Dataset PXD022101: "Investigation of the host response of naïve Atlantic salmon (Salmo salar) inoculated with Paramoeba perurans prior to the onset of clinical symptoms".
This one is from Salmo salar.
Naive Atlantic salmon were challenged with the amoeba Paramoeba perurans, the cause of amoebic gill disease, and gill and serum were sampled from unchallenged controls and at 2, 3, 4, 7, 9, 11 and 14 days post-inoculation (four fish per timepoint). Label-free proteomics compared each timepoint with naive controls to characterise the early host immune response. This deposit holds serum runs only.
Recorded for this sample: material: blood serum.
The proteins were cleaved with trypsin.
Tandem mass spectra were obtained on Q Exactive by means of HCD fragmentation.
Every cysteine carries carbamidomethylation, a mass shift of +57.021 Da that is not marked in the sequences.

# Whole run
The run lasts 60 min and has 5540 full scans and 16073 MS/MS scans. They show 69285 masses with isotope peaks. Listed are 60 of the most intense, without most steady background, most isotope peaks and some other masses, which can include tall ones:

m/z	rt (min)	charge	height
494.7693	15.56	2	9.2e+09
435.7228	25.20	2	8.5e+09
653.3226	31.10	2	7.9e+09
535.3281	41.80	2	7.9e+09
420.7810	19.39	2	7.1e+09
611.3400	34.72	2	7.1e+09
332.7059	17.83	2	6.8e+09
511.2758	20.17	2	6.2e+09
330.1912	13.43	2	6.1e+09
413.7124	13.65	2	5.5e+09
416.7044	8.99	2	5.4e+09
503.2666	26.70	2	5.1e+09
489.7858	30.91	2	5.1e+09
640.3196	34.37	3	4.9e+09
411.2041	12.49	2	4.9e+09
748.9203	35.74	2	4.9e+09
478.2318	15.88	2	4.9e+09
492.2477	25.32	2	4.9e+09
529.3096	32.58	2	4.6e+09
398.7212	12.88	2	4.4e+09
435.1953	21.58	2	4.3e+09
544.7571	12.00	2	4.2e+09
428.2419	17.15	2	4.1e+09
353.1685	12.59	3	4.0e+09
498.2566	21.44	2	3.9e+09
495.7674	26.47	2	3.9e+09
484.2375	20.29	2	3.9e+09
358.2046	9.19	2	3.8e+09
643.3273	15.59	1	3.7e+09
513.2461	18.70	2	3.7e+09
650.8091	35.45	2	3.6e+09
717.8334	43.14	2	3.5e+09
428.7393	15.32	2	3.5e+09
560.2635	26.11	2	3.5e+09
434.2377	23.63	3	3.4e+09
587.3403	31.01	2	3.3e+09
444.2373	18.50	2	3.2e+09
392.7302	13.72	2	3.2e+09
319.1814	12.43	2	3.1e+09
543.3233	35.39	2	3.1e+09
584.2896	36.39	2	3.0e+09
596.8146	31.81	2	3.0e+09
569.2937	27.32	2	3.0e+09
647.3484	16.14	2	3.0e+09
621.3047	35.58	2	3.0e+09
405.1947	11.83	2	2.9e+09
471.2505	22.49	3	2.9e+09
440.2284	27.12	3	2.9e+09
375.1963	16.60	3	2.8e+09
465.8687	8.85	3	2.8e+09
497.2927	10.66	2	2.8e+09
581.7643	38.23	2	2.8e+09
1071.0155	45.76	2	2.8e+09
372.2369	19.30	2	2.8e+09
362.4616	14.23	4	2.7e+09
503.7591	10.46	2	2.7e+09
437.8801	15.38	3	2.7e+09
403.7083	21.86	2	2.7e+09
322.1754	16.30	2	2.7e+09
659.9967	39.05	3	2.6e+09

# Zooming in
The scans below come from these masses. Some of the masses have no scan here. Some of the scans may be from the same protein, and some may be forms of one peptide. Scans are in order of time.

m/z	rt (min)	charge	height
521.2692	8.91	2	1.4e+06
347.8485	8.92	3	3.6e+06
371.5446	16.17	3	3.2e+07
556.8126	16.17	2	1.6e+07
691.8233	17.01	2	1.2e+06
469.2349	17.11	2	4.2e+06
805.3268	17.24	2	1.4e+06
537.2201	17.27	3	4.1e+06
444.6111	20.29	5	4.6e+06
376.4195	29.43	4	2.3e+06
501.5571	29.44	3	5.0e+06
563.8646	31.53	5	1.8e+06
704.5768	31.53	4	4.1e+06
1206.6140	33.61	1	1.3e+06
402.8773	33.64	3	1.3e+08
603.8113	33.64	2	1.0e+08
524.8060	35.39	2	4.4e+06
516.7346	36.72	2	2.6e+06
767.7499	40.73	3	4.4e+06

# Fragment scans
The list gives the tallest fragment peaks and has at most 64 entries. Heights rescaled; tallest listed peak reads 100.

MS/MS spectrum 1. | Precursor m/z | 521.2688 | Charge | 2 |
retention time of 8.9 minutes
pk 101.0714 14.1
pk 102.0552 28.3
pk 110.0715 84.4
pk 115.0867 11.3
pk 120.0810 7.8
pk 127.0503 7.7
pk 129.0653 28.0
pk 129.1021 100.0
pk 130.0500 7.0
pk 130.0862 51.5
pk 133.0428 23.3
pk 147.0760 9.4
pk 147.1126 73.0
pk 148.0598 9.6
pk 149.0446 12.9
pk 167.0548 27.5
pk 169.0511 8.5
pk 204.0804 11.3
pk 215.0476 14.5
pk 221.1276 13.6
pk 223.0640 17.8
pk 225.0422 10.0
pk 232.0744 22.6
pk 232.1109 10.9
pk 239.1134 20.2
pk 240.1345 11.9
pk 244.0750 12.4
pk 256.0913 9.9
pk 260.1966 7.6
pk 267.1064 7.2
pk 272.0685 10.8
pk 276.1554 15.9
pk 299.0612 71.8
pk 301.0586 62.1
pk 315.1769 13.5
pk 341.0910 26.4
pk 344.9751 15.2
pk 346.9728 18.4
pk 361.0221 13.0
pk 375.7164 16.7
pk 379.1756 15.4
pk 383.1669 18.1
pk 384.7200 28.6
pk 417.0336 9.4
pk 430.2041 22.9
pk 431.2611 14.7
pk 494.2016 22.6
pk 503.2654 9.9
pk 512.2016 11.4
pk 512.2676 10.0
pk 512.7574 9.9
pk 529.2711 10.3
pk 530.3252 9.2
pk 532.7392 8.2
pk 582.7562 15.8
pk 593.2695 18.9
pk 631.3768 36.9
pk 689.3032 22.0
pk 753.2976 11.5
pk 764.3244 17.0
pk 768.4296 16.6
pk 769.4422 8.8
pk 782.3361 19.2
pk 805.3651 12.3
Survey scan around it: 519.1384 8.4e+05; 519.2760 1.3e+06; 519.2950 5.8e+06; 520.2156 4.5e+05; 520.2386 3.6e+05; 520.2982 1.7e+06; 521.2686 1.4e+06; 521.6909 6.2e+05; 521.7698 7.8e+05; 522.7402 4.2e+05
Peptide: GSEHTVNGIK (secure)
Source protein: Carbonic anhydrase (CAHZ, B5X3I8)
Labelled peaks: 129.10 [y_1-H2O], 110.07 [imm(H)], 147.11 [y_1], 130.09 [y_1-NH3], 631.38 [y_6], 384.72 [y_7++], 102.06 [imm(E)], 494.20 [b_5-H2O], 782.34 [b_8], 593.27 [b_6-H2O], 383.17 [b_8-NH3++], 764.32 [b_8-H2O], 375.72 [y_7-H2O++], 768.43 [y_7], 431.26 [y_4], 512.20 [b_5], 512.27 [precursor-H2O++], 256.09 [b_3-H2O], 512.76 [precursor-NH3++], 530.33 [y_5], 127.05 [b_2-H2O], 260.20 [y_2]

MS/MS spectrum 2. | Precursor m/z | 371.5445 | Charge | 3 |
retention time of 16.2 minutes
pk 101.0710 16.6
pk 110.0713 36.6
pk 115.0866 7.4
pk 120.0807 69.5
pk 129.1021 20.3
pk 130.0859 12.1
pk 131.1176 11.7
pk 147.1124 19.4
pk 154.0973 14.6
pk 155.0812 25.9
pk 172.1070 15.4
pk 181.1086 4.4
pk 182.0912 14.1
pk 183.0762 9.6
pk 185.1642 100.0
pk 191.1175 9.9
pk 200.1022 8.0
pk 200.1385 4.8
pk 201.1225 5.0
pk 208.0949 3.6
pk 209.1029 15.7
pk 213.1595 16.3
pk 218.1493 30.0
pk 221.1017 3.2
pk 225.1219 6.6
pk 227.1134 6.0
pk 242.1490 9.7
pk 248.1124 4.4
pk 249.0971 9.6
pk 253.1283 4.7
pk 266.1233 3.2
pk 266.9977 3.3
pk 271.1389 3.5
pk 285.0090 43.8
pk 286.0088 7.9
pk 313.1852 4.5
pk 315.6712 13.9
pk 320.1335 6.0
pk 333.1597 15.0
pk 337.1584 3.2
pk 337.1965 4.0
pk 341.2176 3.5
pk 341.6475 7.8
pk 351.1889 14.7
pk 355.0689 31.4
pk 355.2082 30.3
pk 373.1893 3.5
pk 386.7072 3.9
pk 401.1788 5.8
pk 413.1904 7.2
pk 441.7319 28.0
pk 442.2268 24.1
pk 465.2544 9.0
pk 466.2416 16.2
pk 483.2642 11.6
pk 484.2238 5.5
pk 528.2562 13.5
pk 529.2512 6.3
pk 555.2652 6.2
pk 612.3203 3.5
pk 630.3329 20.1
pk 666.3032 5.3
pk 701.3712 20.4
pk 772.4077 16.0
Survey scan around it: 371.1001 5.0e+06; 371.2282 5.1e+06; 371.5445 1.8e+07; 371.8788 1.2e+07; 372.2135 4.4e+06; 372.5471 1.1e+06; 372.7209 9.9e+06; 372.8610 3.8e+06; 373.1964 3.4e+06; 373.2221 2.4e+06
Peptide: VIQAAFQHAK (secure)
Source protein: Cholesteryl ester transfer protein (LOC106560849, A0A1S3KM58)
Labelled peaks: 185.16 [a_2], 120.08 [imm(F)], 110.07 [imm(H)], 355.21 [y_3], 218.15 [y_2], 442.23 [y_8-NH3++], 701.37 [y_6], 129.10 [y_1-H2O], 630.33 [y_5], 147.11 [y_1], 101.07 [imm(Q)], 213.16 [b_2], 466.24 [y_4-NH3], 772.41 [y_7], 209.10 [int(HA)], 172.11 [int(QA-CO)], 351.19 [y_6++], 315.67 [y_5++], 130.09 [y_1-NH3], 483.26 [y_4], 242.15 [int(IQ)], 465.25 [y_4-H2O], 200.10 [int(QA)], 413.19 [int(FQH)], 201.12 [y_2-NH3], 200.14 [y_2-H2O], 313.19 [int(IQA)], 181.11 [int(HA-CO)], 337.20 [y_3-H2O], 386.71 [y_7++], 341.22 [b_3], 271.14 [int(QAA)], 266.12 [int(QH)], 337.16 [int(QHA)]

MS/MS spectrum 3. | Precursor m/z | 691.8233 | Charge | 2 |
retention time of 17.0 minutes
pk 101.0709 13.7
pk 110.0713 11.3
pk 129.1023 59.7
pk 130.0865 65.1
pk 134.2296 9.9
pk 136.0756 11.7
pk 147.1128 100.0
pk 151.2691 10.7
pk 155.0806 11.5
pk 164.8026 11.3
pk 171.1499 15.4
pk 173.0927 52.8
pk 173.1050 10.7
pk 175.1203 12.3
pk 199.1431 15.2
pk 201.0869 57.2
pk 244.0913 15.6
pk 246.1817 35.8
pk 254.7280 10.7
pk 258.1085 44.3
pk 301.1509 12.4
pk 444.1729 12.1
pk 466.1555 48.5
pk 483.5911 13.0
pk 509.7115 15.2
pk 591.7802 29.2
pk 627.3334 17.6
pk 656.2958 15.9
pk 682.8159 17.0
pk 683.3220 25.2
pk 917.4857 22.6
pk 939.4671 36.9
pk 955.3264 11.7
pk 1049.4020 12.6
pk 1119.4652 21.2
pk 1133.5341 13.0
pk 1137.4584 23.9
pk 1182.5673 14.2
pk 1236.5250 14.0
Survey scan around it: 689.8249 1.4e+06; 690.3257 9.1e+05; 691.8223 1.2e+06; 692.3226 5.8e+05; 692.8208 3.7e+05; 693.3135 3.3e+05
Peptide: QEDAWMTQFVK (uncertain)
Source protein: LOW QUALITY PROTEIN: trinucleotide repeat-containing gene 6A protein-like (LOC106592806, A0ABM3CEA0), if the peptide is right
Labelled peaks: 147.11 [y_1], 130.09 [y_1-NH3], 129.10 [y_1-H2O], 258.11 [b_2], 939.47 [y_7], 246.18 [y_2], 683.32 [precursor-H2O++ isotope], 1137.46 [b_9], 1119.47 [b_9-H2O], 682.82 [precursor-H2O++], 1236.53 [b_10], 101.07 [a_1], 444.17 [b_4]

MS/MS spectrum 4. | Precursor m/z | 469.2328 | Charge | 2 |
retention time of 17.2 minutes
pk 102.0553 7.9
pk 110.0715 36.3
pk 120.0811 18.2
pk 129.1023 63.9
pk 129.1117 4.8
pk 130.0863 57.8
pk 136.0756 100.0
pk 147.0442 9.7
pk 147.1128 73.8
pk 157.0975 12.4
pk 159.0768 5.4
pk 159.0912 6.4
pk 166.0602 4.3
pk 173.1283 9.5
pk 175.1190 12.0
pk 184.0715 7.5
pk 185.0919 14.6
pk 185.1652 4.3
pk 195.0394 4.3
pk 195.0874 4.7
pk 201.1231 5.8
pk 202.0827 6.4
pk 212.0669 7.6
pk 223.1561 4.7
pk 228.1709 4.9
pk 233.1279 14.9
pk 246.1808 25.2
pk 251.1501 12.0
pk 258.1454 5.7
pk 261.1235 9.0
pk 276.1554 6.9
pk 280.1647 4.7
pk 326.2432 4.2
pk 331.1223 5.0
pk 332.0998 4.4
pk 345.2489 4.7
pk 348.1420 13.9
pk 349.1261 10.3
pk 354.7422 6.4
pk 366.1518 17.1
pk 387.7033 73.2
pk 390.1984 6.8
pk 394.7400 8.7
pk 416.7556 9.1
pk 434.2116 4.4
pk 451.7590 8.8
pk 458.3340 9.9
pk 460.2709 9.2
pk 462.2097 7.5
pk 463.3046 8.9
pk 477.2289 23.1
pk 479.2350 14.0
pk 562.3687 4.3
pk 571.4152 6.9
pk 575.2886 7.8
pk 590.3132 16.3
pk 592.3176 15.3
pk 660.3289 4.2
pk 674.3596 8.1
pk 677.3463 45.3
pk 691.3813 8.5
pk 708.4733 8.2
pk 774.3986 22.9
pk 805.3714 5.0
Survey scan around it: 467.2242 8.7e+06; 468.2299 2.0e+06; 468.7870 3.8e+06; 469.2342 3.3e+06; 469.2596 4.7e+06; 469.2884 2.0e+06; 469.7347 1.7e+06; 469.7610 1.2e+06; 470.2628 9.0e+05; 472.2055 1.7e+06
Peptide: YPSISNEK (favoured) or YPSINSEK (outside chance)
The evidence is split between these peptides.
Source protein: Cholesteryl ester transfer protein (LOC106560849, A0A1S3KM58), if the peptide is right
Labelled peaks, taking the likeliest candidate: 136.08 [imm(Y)], 147.11 [y_1], 387.70 [y_7++], 129.10 [y_1-H2O], 130.09 [y_1-NH3], 677.35 [y_6], 477.23 [y_4], 774.40 [y_7], 590.31 [y_5], 233.13 [a_2], 185.09 [int(PS)], 157.10 [int(PS-CO)], 173.13 [int(SI-CO)], 261.12 [b_2], 102.06 [imm(E)], 184.07 [int(SN-H2O)], 276.16 [y_2], 390.20 [y_3], 202.08 [int(SN)], 201.12 [int(SI)], 258.15 [y_2-H2O], 331.12 [int(SNE)]

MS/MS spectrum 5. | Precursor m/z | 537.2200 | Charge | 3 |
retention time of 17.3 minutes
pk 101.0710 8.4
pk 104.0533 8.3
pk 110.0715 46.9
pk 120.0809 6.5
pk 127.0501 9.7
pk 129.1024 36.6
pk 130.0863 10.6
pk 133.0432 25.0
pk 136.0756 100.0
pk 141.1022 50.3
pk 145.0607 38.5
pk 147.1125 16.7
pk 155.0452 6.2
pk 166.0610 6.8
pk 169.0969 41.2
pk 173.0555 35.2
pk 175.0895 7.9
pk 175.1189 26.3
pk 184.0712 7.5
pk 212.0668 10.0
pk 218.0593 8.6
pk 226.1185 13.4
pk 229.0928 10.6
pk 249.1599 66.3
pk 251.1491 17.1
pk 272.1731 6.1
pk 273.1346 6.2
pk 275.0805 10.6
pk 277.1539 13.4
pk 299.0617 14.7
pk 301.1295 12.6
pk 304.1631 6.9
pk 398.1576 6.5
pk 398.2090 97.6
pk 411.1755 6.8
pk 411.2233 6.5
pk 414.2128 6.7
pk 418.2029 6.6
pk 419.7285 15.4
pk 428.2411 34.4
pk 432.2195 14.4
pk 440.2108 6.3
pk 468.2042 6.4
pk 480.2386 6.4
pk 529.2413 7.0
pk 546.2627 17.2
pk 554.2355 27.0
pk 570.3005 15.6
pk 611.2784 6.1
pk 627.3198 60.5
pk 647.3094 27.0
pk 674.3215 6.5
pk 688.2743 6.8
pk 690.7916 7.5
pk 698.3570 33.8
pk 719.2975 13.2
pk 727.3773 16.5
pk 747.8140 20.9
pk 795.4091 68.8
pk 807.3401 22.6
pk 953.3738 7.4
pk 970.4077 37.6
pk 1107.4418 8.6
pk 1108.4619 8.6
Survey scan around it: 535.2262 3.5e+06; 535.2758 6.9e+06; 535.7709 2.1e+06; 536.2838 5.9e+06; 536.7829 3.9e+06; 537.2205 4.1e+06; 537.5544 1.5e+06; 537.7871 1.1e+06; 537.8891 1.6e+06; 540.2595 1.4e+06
Peptide: N(+0.98)GGCLHYCTNQER (secure)
Source protein: Coagulation factor IX (FA9, C0HAI5)
Labelled peaks: 136.08 [imm(Y)], 110.07 [imm(H)], 145.06 [a_2], 970.41 [y_7], 173.06 [b_2], 554.24 [y_8++], 647.31 [y_5], 175.12 [y_1], 133.04 [imm(C(cam))], 807.34 [y_6], 747.81 [y_12++], 546.26 [y_4], 432.22 [y_3], 719.30 [y_11++], 275.08 [int(GGC)], 212.07 [b_3-H2O], 101.07 [imm(Q)], 690.79 [y_10++], 953.37 [y_7-NH3], 529.24 [y_4-NH3], 304.16 [y_2], 414.21 [y_3-H2O], 468.20 [int(GCLH)], 155.05 [b_2-H2O]

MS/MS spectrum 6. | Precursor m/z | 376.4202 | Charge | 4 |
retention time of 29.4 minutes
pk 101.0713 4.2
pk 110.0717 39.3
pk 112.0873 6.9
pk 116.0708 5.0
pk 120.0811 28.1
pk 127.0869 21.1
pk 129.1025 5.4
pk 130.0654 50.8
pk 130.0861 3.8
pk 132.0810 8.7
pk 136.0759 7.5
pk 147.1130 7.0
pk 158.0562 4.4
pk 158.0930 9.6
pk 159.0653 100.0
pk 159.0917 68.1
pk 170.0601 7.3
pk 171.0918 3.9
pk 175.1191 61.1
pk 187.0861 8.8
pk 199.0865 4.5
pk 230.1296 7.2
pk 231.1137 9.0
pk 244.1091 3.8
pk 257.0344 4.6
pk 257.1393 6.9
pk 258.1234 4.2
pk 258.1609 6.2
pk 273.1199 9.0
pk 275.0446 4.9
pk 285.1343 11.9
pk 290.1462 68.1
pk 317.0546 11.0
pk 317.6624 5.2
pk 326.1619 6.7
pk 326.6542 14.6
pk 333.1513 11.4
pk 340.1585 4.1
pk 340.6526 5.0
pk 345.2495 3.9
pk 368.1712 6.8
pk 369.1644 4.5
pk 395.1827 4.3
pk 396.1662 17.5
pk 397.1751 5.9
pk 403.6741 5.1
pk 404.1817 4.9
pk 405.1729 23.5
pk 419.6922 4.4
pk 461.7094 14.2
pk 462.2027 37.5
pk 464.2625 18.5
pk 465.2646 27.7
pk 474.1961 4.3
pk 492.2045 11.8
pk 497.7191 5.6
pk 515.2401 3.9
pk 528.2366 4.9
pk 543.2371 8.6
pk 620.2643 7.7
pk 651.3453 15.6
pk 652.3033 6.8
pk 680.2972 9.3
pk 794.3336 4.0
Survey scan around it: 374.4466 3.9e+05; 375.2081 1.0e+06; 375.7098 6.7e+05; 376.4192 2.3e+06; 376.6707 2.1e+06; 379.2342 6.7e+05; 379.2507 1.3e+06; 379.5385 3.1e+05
Peptide: QFHFHWGASDDR (secure)
Source protein: Carbonic anhydrase (CAHZ, B5X3I8)
Labelled peaks: 159.09 [imm(W)], 290.15 [y_2], 175.12 [y_1], 110.07 [imm(H)], 462.20 [b_7-NH3++], 120.08 [imm(F)], 405.17 [y_3], 396.17 [b_3-NH3], 461.71 [b_7-H2O++], 285.13 [int(FH)], 492.20 [y_4], 158.09 [y_1-NH3], 680.30 [b_5-NH3], 273.12 [y_2-NH3], 543.24 [b_4-NH3], 620.26 [y_6], 112.09 [imm(R-NH3)], 257.14 [int(FH-CO)], 497.72 [b_8-NH3++], 403.67 [y_7++], 340.65 [b_5-NH3++], 528.24 [int(FHWG)], 474.20 [y_4-H2O], 395.18 [b_3-H2O], 258.12 [b_2-H2O], 101.07 [a_1], 340.16 [b_5-H2O++], 244.11 [int(WG)]

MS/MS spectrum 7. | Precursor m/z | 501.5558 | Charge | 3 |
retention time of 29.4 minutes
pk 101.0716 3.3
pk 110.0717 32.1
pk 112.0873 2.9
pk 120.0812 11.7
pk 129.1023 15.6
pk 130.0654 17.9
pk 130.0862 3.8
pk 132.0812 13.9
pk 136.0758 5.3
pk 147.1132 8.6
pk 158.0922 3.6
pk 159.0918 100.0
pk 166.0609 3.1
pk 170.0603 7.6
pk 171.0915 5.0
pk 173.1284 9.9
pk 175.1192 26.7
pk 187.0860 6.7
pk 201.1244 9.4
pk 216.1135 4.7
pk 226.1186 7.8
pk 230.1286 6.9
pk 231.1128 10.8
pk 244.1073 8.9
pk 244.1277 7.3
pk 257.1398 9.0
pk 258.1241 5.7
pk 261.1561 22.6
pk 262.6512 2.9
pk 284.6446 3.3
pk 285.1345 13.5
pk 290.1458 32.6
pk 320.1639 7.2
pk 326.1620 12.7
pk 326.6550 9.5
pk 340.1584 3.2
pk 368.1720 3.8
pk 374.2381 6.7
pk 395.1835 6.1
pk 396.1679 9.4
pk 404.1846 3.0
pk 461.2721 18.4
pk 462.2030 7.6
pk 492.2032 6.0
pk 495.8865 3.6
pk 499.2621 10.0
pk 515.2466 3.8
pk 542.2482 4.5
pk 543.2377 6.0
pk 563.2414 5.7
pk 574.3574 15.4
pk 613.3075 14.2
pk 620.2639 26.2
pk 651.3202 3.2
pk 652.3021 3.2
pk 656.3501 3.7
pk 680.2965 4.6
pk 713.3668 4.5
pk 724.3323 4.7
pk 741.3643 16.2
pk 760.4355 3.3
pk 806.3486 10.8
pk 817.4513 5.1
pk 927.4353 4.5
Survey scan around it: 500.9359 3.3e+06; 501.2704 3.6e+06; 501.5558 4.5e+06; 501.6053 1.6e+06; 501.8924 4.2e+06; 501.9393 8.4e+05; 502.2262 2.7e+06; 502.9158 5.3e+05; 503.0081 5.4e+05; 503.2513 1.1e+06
The same neutral mass as scan 6, in a different charge state and at about the same time. The peaks in common include scan 6's y_1, y_2, y_4 and y_6.
Peptide: QFHFHWGASDDR (secure)
Source protein: Carbonic anhydrase (CAHZ, B5X3I8)
Labelled peaks: 159.09 [imm(W)], 290.15 [y_2], 110.07 [imm(H)], 175.12 [y_1], 620.26 [y_6], 285.13 [int(FH)], 120.08 [imm(F)], 806.35 [y_7], 396.17 [b_3-NH3], 257.14 [int(FH-CO)], 244.11 [int(WG)], 462.20 [b_7-NH3++], 395.18 [b_3-H2O], 543.24 [b_4-NH3], 492.20 [y_4], 563.24 [y_5], 258.12 [b_2-H2O], 216.11 [int(WG-CO)], 680.30 [b_5-NH3], 542.25 [b_4-H2O], 495.89 [precursor-NH3+++], 158.09 [y_1-NH3], 101.07 [a_1], 340.16 [b_5-H2O++], 112.09 [imm(R-NH3)]
Probably mixed in: IRNDNAGWLSINK [z=3] - 147.11 [y_1], 261.16 [y_2], 374.24 [y_3], 461.27 [y_4], 499.26 [b_4], 574.36 [y_5], 613.31 [b_5], 741.36 [b_7], 760.44 [y_6], 817.45 [y_7]

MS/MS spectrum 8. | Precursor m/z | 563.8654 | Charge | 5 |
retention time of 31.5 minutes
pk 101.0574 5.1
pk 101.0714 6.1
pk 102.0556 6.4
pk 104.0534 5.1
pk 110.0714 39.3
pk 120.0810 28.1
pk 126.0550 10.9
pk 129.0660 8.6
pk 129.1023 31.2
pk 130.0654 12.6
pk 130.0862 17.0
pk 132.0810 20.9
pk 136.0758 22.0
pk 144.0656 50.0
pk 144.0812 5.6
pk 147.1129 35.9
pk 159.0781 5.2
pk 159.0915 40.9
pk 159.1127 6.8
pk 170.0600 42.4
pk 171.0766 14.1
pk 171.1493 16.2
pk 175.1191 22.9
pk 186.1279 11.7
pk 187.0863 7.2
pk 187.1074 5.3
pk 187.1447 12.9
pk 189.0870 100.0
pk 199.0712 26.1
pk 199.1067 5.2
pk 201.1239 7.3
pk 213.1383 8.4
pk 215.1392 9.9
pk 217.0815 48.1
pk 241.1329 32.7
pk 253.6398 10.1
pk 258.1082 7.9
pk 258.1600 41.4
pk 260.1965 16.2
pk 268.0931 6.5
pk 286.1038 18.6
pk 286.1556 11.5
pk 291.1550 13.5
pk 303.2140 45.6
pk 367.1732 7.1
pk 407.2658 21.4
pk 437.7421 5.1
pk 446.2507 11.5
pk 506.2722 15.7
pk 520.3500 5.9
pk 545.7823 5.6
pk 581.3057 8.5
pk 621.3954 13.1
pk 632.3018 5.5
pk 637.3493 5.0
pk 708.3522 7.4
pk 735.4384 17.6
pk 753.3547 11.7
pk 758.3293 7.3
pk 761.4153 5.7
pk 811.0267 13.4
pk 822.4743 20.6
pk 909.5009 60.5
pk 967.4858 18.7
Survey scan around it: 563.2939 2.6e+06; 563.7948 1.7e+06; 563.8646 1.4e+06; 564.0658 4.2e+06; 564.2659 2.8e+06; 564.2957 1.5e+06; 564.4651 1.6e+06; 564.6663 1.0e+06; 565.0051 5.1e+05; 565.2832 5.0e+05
Peptide: WVVSAAHCMQETPDHVTIGDYDKR (probable)
Source protein: a variant or close relative of Coagulation factor IX (FA9, C0HAI5)
Labelled peaks: 303.21 [y_2], 258.16 [a_2], 159.09 [imm(W)], 110.07 [imm(H)], 175.12 [y_1], 136.08 [imm(Y)], 967.49 [y_8], 291.16 [y_4++], 811.03 [y_21+++], 753.35 [y_6], 286.16 [b_2], 581.31 [y_4], 708.35 [y_12++], 367.17 [int(SAAH)], 102.06 [imm(E)], 101.07 [imm(Q)], 104.05 [imm(M)]

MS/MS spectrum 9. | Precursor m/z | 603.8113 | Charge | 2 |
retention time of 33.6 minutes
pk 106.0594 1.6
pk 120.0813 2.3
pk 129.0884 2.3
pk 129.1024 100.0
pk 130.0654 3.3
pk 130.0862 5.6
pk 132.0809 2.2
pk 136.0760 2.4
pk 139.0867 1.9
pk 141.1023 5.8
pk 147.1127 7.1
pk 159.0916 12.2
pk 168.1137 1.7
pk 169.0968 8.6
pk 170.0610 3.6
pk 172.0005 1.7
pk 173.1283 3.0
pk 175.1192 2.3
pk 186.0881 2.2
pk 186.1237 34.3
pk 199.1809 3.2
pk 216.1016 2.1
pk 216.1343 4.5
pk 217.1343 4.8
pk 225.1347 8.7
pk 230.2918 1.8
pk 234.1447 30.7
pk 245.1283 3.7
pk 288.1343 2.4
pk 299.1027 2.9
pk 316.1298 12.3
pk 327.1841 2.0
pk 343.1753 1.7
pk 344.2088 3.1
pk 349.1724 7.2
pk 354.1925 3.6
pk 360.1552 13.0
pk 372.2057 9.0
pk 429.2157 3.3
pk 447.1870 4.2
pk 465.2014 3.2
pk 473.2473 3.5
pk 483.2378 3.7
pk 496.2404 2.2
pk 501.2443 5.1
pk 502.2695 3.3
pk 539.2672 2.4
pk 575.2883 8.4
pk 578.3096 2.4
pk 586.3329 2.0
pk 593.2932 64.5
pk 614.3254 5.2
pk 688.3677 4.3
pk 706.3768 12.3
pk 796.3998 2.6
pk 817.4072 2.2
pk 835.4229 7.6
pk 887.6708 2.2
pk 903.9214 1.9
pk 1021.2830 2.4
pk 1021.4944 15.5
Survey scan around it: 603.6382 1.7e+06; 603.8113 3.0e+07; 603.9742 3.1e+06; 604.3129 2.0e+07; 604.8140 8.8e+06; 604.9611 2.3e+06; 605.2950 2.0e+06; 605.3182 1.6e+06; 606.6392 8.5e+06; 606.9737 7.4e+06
Peptide: GKWEIPFDSK (secure)
Source protein: Thyroxine-binding globulin (LOC106580072, A0A1S3NL72)
Labelled peaks: 129.10 [y_1-H2O], 593.29 [y_5], 186.12 [b_2], 234.14 [y_2], 1021.49 [y_8], 360.16 [int(PFD)], 316.13 [int(WE)], 706.38 [y_6], 159.09 [imm(W)], 372.21 [b_3], 169.10 [b_2-NH3], 575.29 [y_5-H2O], 835.42 [y_7], 349.17 [y_3], 147.11 [y_1], 130.09 [y_1-NH3], 614.33 [b_5], 501.24 [b_4], 217.13 [int(PF-CO)], 216.13 [y_2-H2O], 688.37 [y_6-H2O], 447.19 [int(PFDS)], 245.13 [int(PF)], 483.24 [b_4-H2O], 354.19 [b_3-H2O], 473.25 [a_4], 429.22 [int(WEI)], 344.21 [a_3], 288.13 [int(WE-CO)], 120.08 [imm(F)], 496.24 [y_4], 817.41 [y_7-H2O], 586.33 [a_5], 168.11 [b_2-H2O]

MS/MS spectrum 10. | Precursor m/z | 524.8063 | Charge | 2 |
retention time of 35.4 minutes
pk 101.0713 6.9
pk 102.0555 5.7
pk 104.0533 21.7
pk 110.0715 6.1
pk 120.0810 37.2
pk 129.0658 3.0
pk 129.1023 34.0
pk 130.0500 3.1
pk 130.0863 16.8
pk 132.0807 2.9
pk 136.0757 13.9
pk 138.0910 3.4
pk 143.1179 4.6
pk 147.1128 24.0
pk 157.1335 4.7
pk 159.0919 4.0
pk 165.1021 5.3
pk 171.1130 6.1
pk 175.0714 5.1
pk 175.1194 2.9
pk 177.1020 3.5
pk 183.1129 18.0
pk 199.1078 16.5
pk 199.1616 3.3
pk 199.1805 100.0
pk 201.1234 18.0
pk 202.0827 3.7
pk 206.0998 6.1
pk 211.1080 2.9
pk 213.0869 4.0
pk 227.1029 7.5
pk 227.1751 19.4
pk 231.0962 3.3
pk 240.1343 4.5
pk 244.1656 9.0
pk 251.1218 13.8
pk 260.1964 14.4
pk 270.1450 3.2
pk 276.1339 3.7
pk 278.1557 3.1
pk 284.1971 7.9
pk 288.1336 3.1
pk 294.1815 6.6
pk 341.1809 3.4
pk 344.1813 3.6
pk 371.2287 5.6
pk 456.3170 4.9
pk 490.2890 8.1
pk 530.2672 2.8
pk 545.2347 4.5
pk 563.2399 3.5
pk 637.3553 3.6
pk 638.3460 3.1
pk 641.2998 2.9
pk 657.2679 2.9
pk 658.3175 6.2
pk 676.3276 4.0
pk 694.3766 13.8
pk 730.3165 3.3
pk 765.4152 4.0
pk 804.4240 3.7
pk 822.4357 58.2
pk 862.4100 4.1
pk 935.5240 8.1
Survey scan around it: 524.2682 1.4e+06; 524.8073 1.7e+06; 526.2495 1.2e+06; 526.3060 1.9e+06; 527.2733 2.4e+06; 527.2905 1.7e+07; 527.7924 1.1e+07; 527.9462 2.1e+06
Peptide: LLGAGFTELK (secure)
Source protein: Aspartyl aminopeptidase (LOC106575848, A0ABM3EF65)
Labelled peaks: 199.18 [a_2], 822.44 [y_8], 120.08 [imm(F)], 129.10 [y_1-H2O], 147.11 [y_1], 227.18 [b_2], 130.09 [y_1-NH3], 260.20 [y_2], 694.38 [y_6], 490.29 [y_4], 935.52 [y_9], 284.20 [b_3], 101.07 [int(GA-CO)], 171.11 [int(LG)], 102.06 [imm(E)], 371.23 [y_3-H2O], 143.12 [int(LG-CO)], 765.42 [y_7], 213.09 [int(TE-H2O)], 804.42 [y_8-H2O], 276.13 [int(AGF)], 344.18 [int(TEL)], 637.36 [y_5], 231.10 [int(TE)], 129.07 [int(GA)]

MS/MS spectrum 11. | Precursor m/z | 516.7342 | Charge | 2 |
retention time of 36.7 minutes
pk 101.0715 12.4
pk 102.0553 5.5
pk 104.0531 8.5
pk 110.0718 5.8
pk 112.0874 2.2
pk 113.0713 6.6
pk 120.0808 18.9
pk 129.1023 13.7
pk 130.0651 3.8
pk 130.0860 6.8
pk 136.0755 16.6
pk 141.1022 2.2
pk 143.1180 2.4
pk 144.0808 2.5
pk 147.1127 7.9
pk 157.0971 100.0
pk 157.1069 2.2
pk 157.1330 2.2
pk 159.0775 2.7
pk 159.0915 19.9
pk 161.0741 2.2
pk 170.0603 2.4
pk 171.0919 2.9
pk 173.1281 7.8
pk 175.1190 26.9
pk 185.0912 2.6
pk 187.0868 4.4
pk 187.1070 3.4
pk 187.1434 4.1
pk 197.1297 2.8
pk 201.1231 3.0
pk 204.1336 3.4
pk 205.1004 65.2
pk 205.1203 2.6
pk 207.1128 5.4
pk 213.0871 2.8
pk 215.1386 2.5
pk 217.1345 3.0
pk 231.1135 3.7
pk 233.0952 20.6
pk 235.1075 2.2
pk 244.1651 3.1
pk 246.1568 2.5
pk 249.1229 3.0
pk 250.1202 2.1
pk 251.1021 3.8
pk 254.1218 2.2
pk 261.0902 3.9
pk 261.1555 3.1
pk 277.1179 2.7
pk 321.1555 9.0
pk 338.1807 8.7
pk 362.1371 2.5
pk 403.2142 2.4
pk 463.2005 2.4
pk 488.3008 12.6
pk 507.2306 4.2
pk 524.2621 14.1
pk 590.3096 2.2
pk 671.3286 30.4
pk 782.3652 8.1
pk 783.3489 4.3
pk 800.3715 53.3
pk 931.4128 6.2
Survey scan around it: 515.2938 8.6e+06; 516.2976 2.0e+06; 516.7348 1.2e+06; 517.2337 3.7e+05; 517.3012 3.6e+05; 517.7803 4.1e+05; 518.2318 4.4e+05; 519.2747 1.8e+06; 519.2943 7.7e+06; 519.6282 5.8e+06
Peptide: TMEFWYR (secure)
Source protein: Coagulation factor IX (FA9, C0HAI5)
Labelled peaks: 205.10 [a_2], 800.37 [y_5], 671.33 [y_4], 175.12 [y_1], 233.10 [b_2], 159.09 [imm(W)], 120.08 [imm(F)], 136.08 [imm(Y)], 524.26 [y_3], 321.16 [y_2-NH3], 338.18 [y_2], 104.05 [imm(M)], 782.37 [y_5-H2O], 931.41 [y_6], 102.06 [imm(E)], 783.35 [y_5-NH3], 507.23 [y_3-NH3], 261.09 [int(ME)], 249.12 [int(EF-CO)], 277.12 [int(EF)], 362.14 [b_3], 463.20 [int(EFW)], 157.11 [y_1-H2O], 112.09 [imm(R-NH3)]

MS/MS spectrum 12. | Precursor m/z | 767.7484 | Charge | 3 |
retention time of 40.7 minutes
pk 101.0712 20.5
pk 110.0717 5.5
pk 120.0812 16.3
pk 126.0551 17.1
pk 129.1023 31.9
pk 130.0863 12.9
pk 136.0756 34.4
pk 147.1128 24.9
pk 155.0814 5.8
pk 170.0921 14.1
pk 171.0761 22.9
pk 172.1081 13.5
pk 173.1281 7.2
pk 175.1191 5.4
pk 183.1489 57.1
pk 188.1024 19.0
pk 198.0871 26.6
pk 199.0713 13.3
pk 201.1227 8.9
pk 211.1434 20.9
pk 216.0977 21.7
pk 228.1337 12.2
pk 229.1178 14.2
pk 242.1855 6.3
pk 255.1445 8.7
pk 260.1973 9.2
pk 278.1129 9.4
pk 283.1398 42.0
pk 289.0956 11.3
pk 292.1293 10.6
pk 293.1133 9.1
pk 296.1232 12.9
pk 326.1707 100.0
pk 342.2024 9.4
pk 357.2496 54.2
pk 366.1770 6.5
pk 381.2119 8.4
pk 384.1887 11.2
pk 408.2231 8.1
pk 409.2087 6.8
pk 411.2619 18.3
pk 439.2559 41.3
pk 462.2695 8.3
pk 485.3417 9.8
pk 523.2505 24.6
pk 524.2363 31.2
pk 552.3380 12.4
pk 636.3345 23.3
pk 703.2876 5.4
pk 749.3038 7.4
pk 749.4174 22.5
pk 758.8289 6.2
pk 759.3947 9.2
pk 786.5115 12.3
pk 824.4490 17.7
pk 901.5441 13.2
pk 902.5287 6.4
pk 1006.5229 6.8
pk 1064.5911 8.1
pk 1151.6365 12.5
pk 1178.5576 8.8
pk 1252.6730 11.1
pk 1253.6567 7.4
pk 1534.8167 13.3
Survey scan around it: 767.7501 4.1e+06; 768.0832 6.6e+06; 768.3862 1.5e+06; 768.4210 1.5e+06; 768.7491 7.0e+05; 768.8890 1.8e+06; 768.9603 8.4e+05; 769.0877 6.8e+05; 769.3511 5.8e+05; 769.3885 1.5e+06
Peptide: QSPIDIIPGQTSYDSTLKPLK (secure)
Source protein: Carbonic anhydrase (CAHZ, B5X3I8)
Labelled peaks: 326.17 [int(PID)], 183.15 [int(PI-CO)], 357.25 [y_3], 283.14 [int(PGQ)], 439.26 [int(PIDI)], 136.08 [imm(Y)], 129.10 [y_1-H2O], 524.24 [b_5-NH3], 198.09 [b_2-H2O], 147.11 [y_1], 523.25 [b_5-H2O], 636.33 [b_6-H2O], 749.42 [b_7-H2O], 216.10 [b_2], 211.14 [int(PI)], 101.07 [a_1], 188.10 [a_2], 824.45 [y_15++], 229.12 [int(ID)], 1534.82 [y_14], 199.07 [b_2-NH3], 901.54 [y_8], 296.12 [b_3-NH3], 130.09 [y_1-NH3], 1151.64 [y_10], 552.34 [int(PIDII)], 786.51 [y_7], 384.19 [int(PGQT)], 1252.67 [y_11], 485.34 [y_4], 342.20 [int(IDI)], 260.20 [y_2], 759.39 [y_14-NH3++], 201.12 [int(ID-CO)], 408.22 [b_4-H2O], 1064.59 [y_9], 409.21 [b_4-NH3], 242.19 [y_2-H2O], 155.08 [int(PG)]

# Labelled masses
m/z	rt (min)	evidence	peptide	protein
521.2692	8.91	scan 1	GSEHTVNGIK	CAHZ
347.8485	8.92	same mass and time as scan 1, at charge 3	GSEHTVNGIK	CAHZ
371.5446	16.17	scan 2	VIQAAFQHAK	Cholesteryl ester transfer protein (A0A1S3KM58)
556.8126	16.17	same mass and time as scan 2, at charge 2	VIQAAFQHAK	Cholesteryl ester transfer protein (A0A1S3KM58)
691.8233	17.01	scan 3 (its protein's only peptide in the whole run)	QEDAWMTQFVK (uncertain)	LOW QUALITY PROTEIN: trinucleotide repeat-containing gene 6A protein-like (A0ABM3CEA0), if the peptide is right (rests on one peptide)
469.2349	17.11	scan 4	YPSISNEK (uncertain)	Cholesteryl ester transfer protein (A0A1S3KM58), if the peptide is right
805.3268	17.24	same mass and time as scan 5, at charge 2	N(+0.98)GGCLHYCTNQER	FA9
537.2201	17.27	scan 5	N(+0.98)GGCLHYCTNQER	FA9
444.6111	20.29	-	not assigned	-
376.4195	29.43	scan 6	QFHFHWGASDDR	CAHZ
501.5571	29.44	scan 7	QFHFHWGASDDR	CAHZ
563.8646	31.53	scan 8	WVVSAAHCMQETPDHVTIGDYDKR	a variant or close relative of FA9
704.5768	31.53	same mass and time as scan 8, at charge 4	WVVSAAHCMQETPDHVTIGDYDKR	a variant or close relative of FA9
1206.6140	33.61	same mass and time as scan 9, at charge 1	GKWEIPFDSK	Thyroxine-binding globulin (A0A1S3NL72)
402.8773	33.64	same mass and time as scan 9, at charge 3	GKWEIPFDSK	Thyroxine-binding globulin (A0A1S3NL72)
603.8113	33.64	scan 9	GKWEIPFDSK	Thyroxine-binding globulin (A0A1S3NL72)
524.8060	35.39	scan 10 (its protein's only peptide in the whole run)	LLGAGFTELK	Aspartyl aminopeptidase (A0ABM3EF65) (rests on one peptide)
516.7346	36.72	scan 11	TMEFWYR	FA9
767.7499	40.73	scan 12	QSPIDIIPGQTSYDSTLKPLK	CAHZ

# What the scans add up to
- Scans 1, 6, 7 and 12: 3 peptides of Carbonic anhydrase (CAHZ, B5X3I8). These scans cover residues 28-48 and 92-113 of its 260 residues.
- Scans 5, 8 and 11: 3 peptides of Coagulation factor IX (FA9, C0HAI5) or of its close relatives.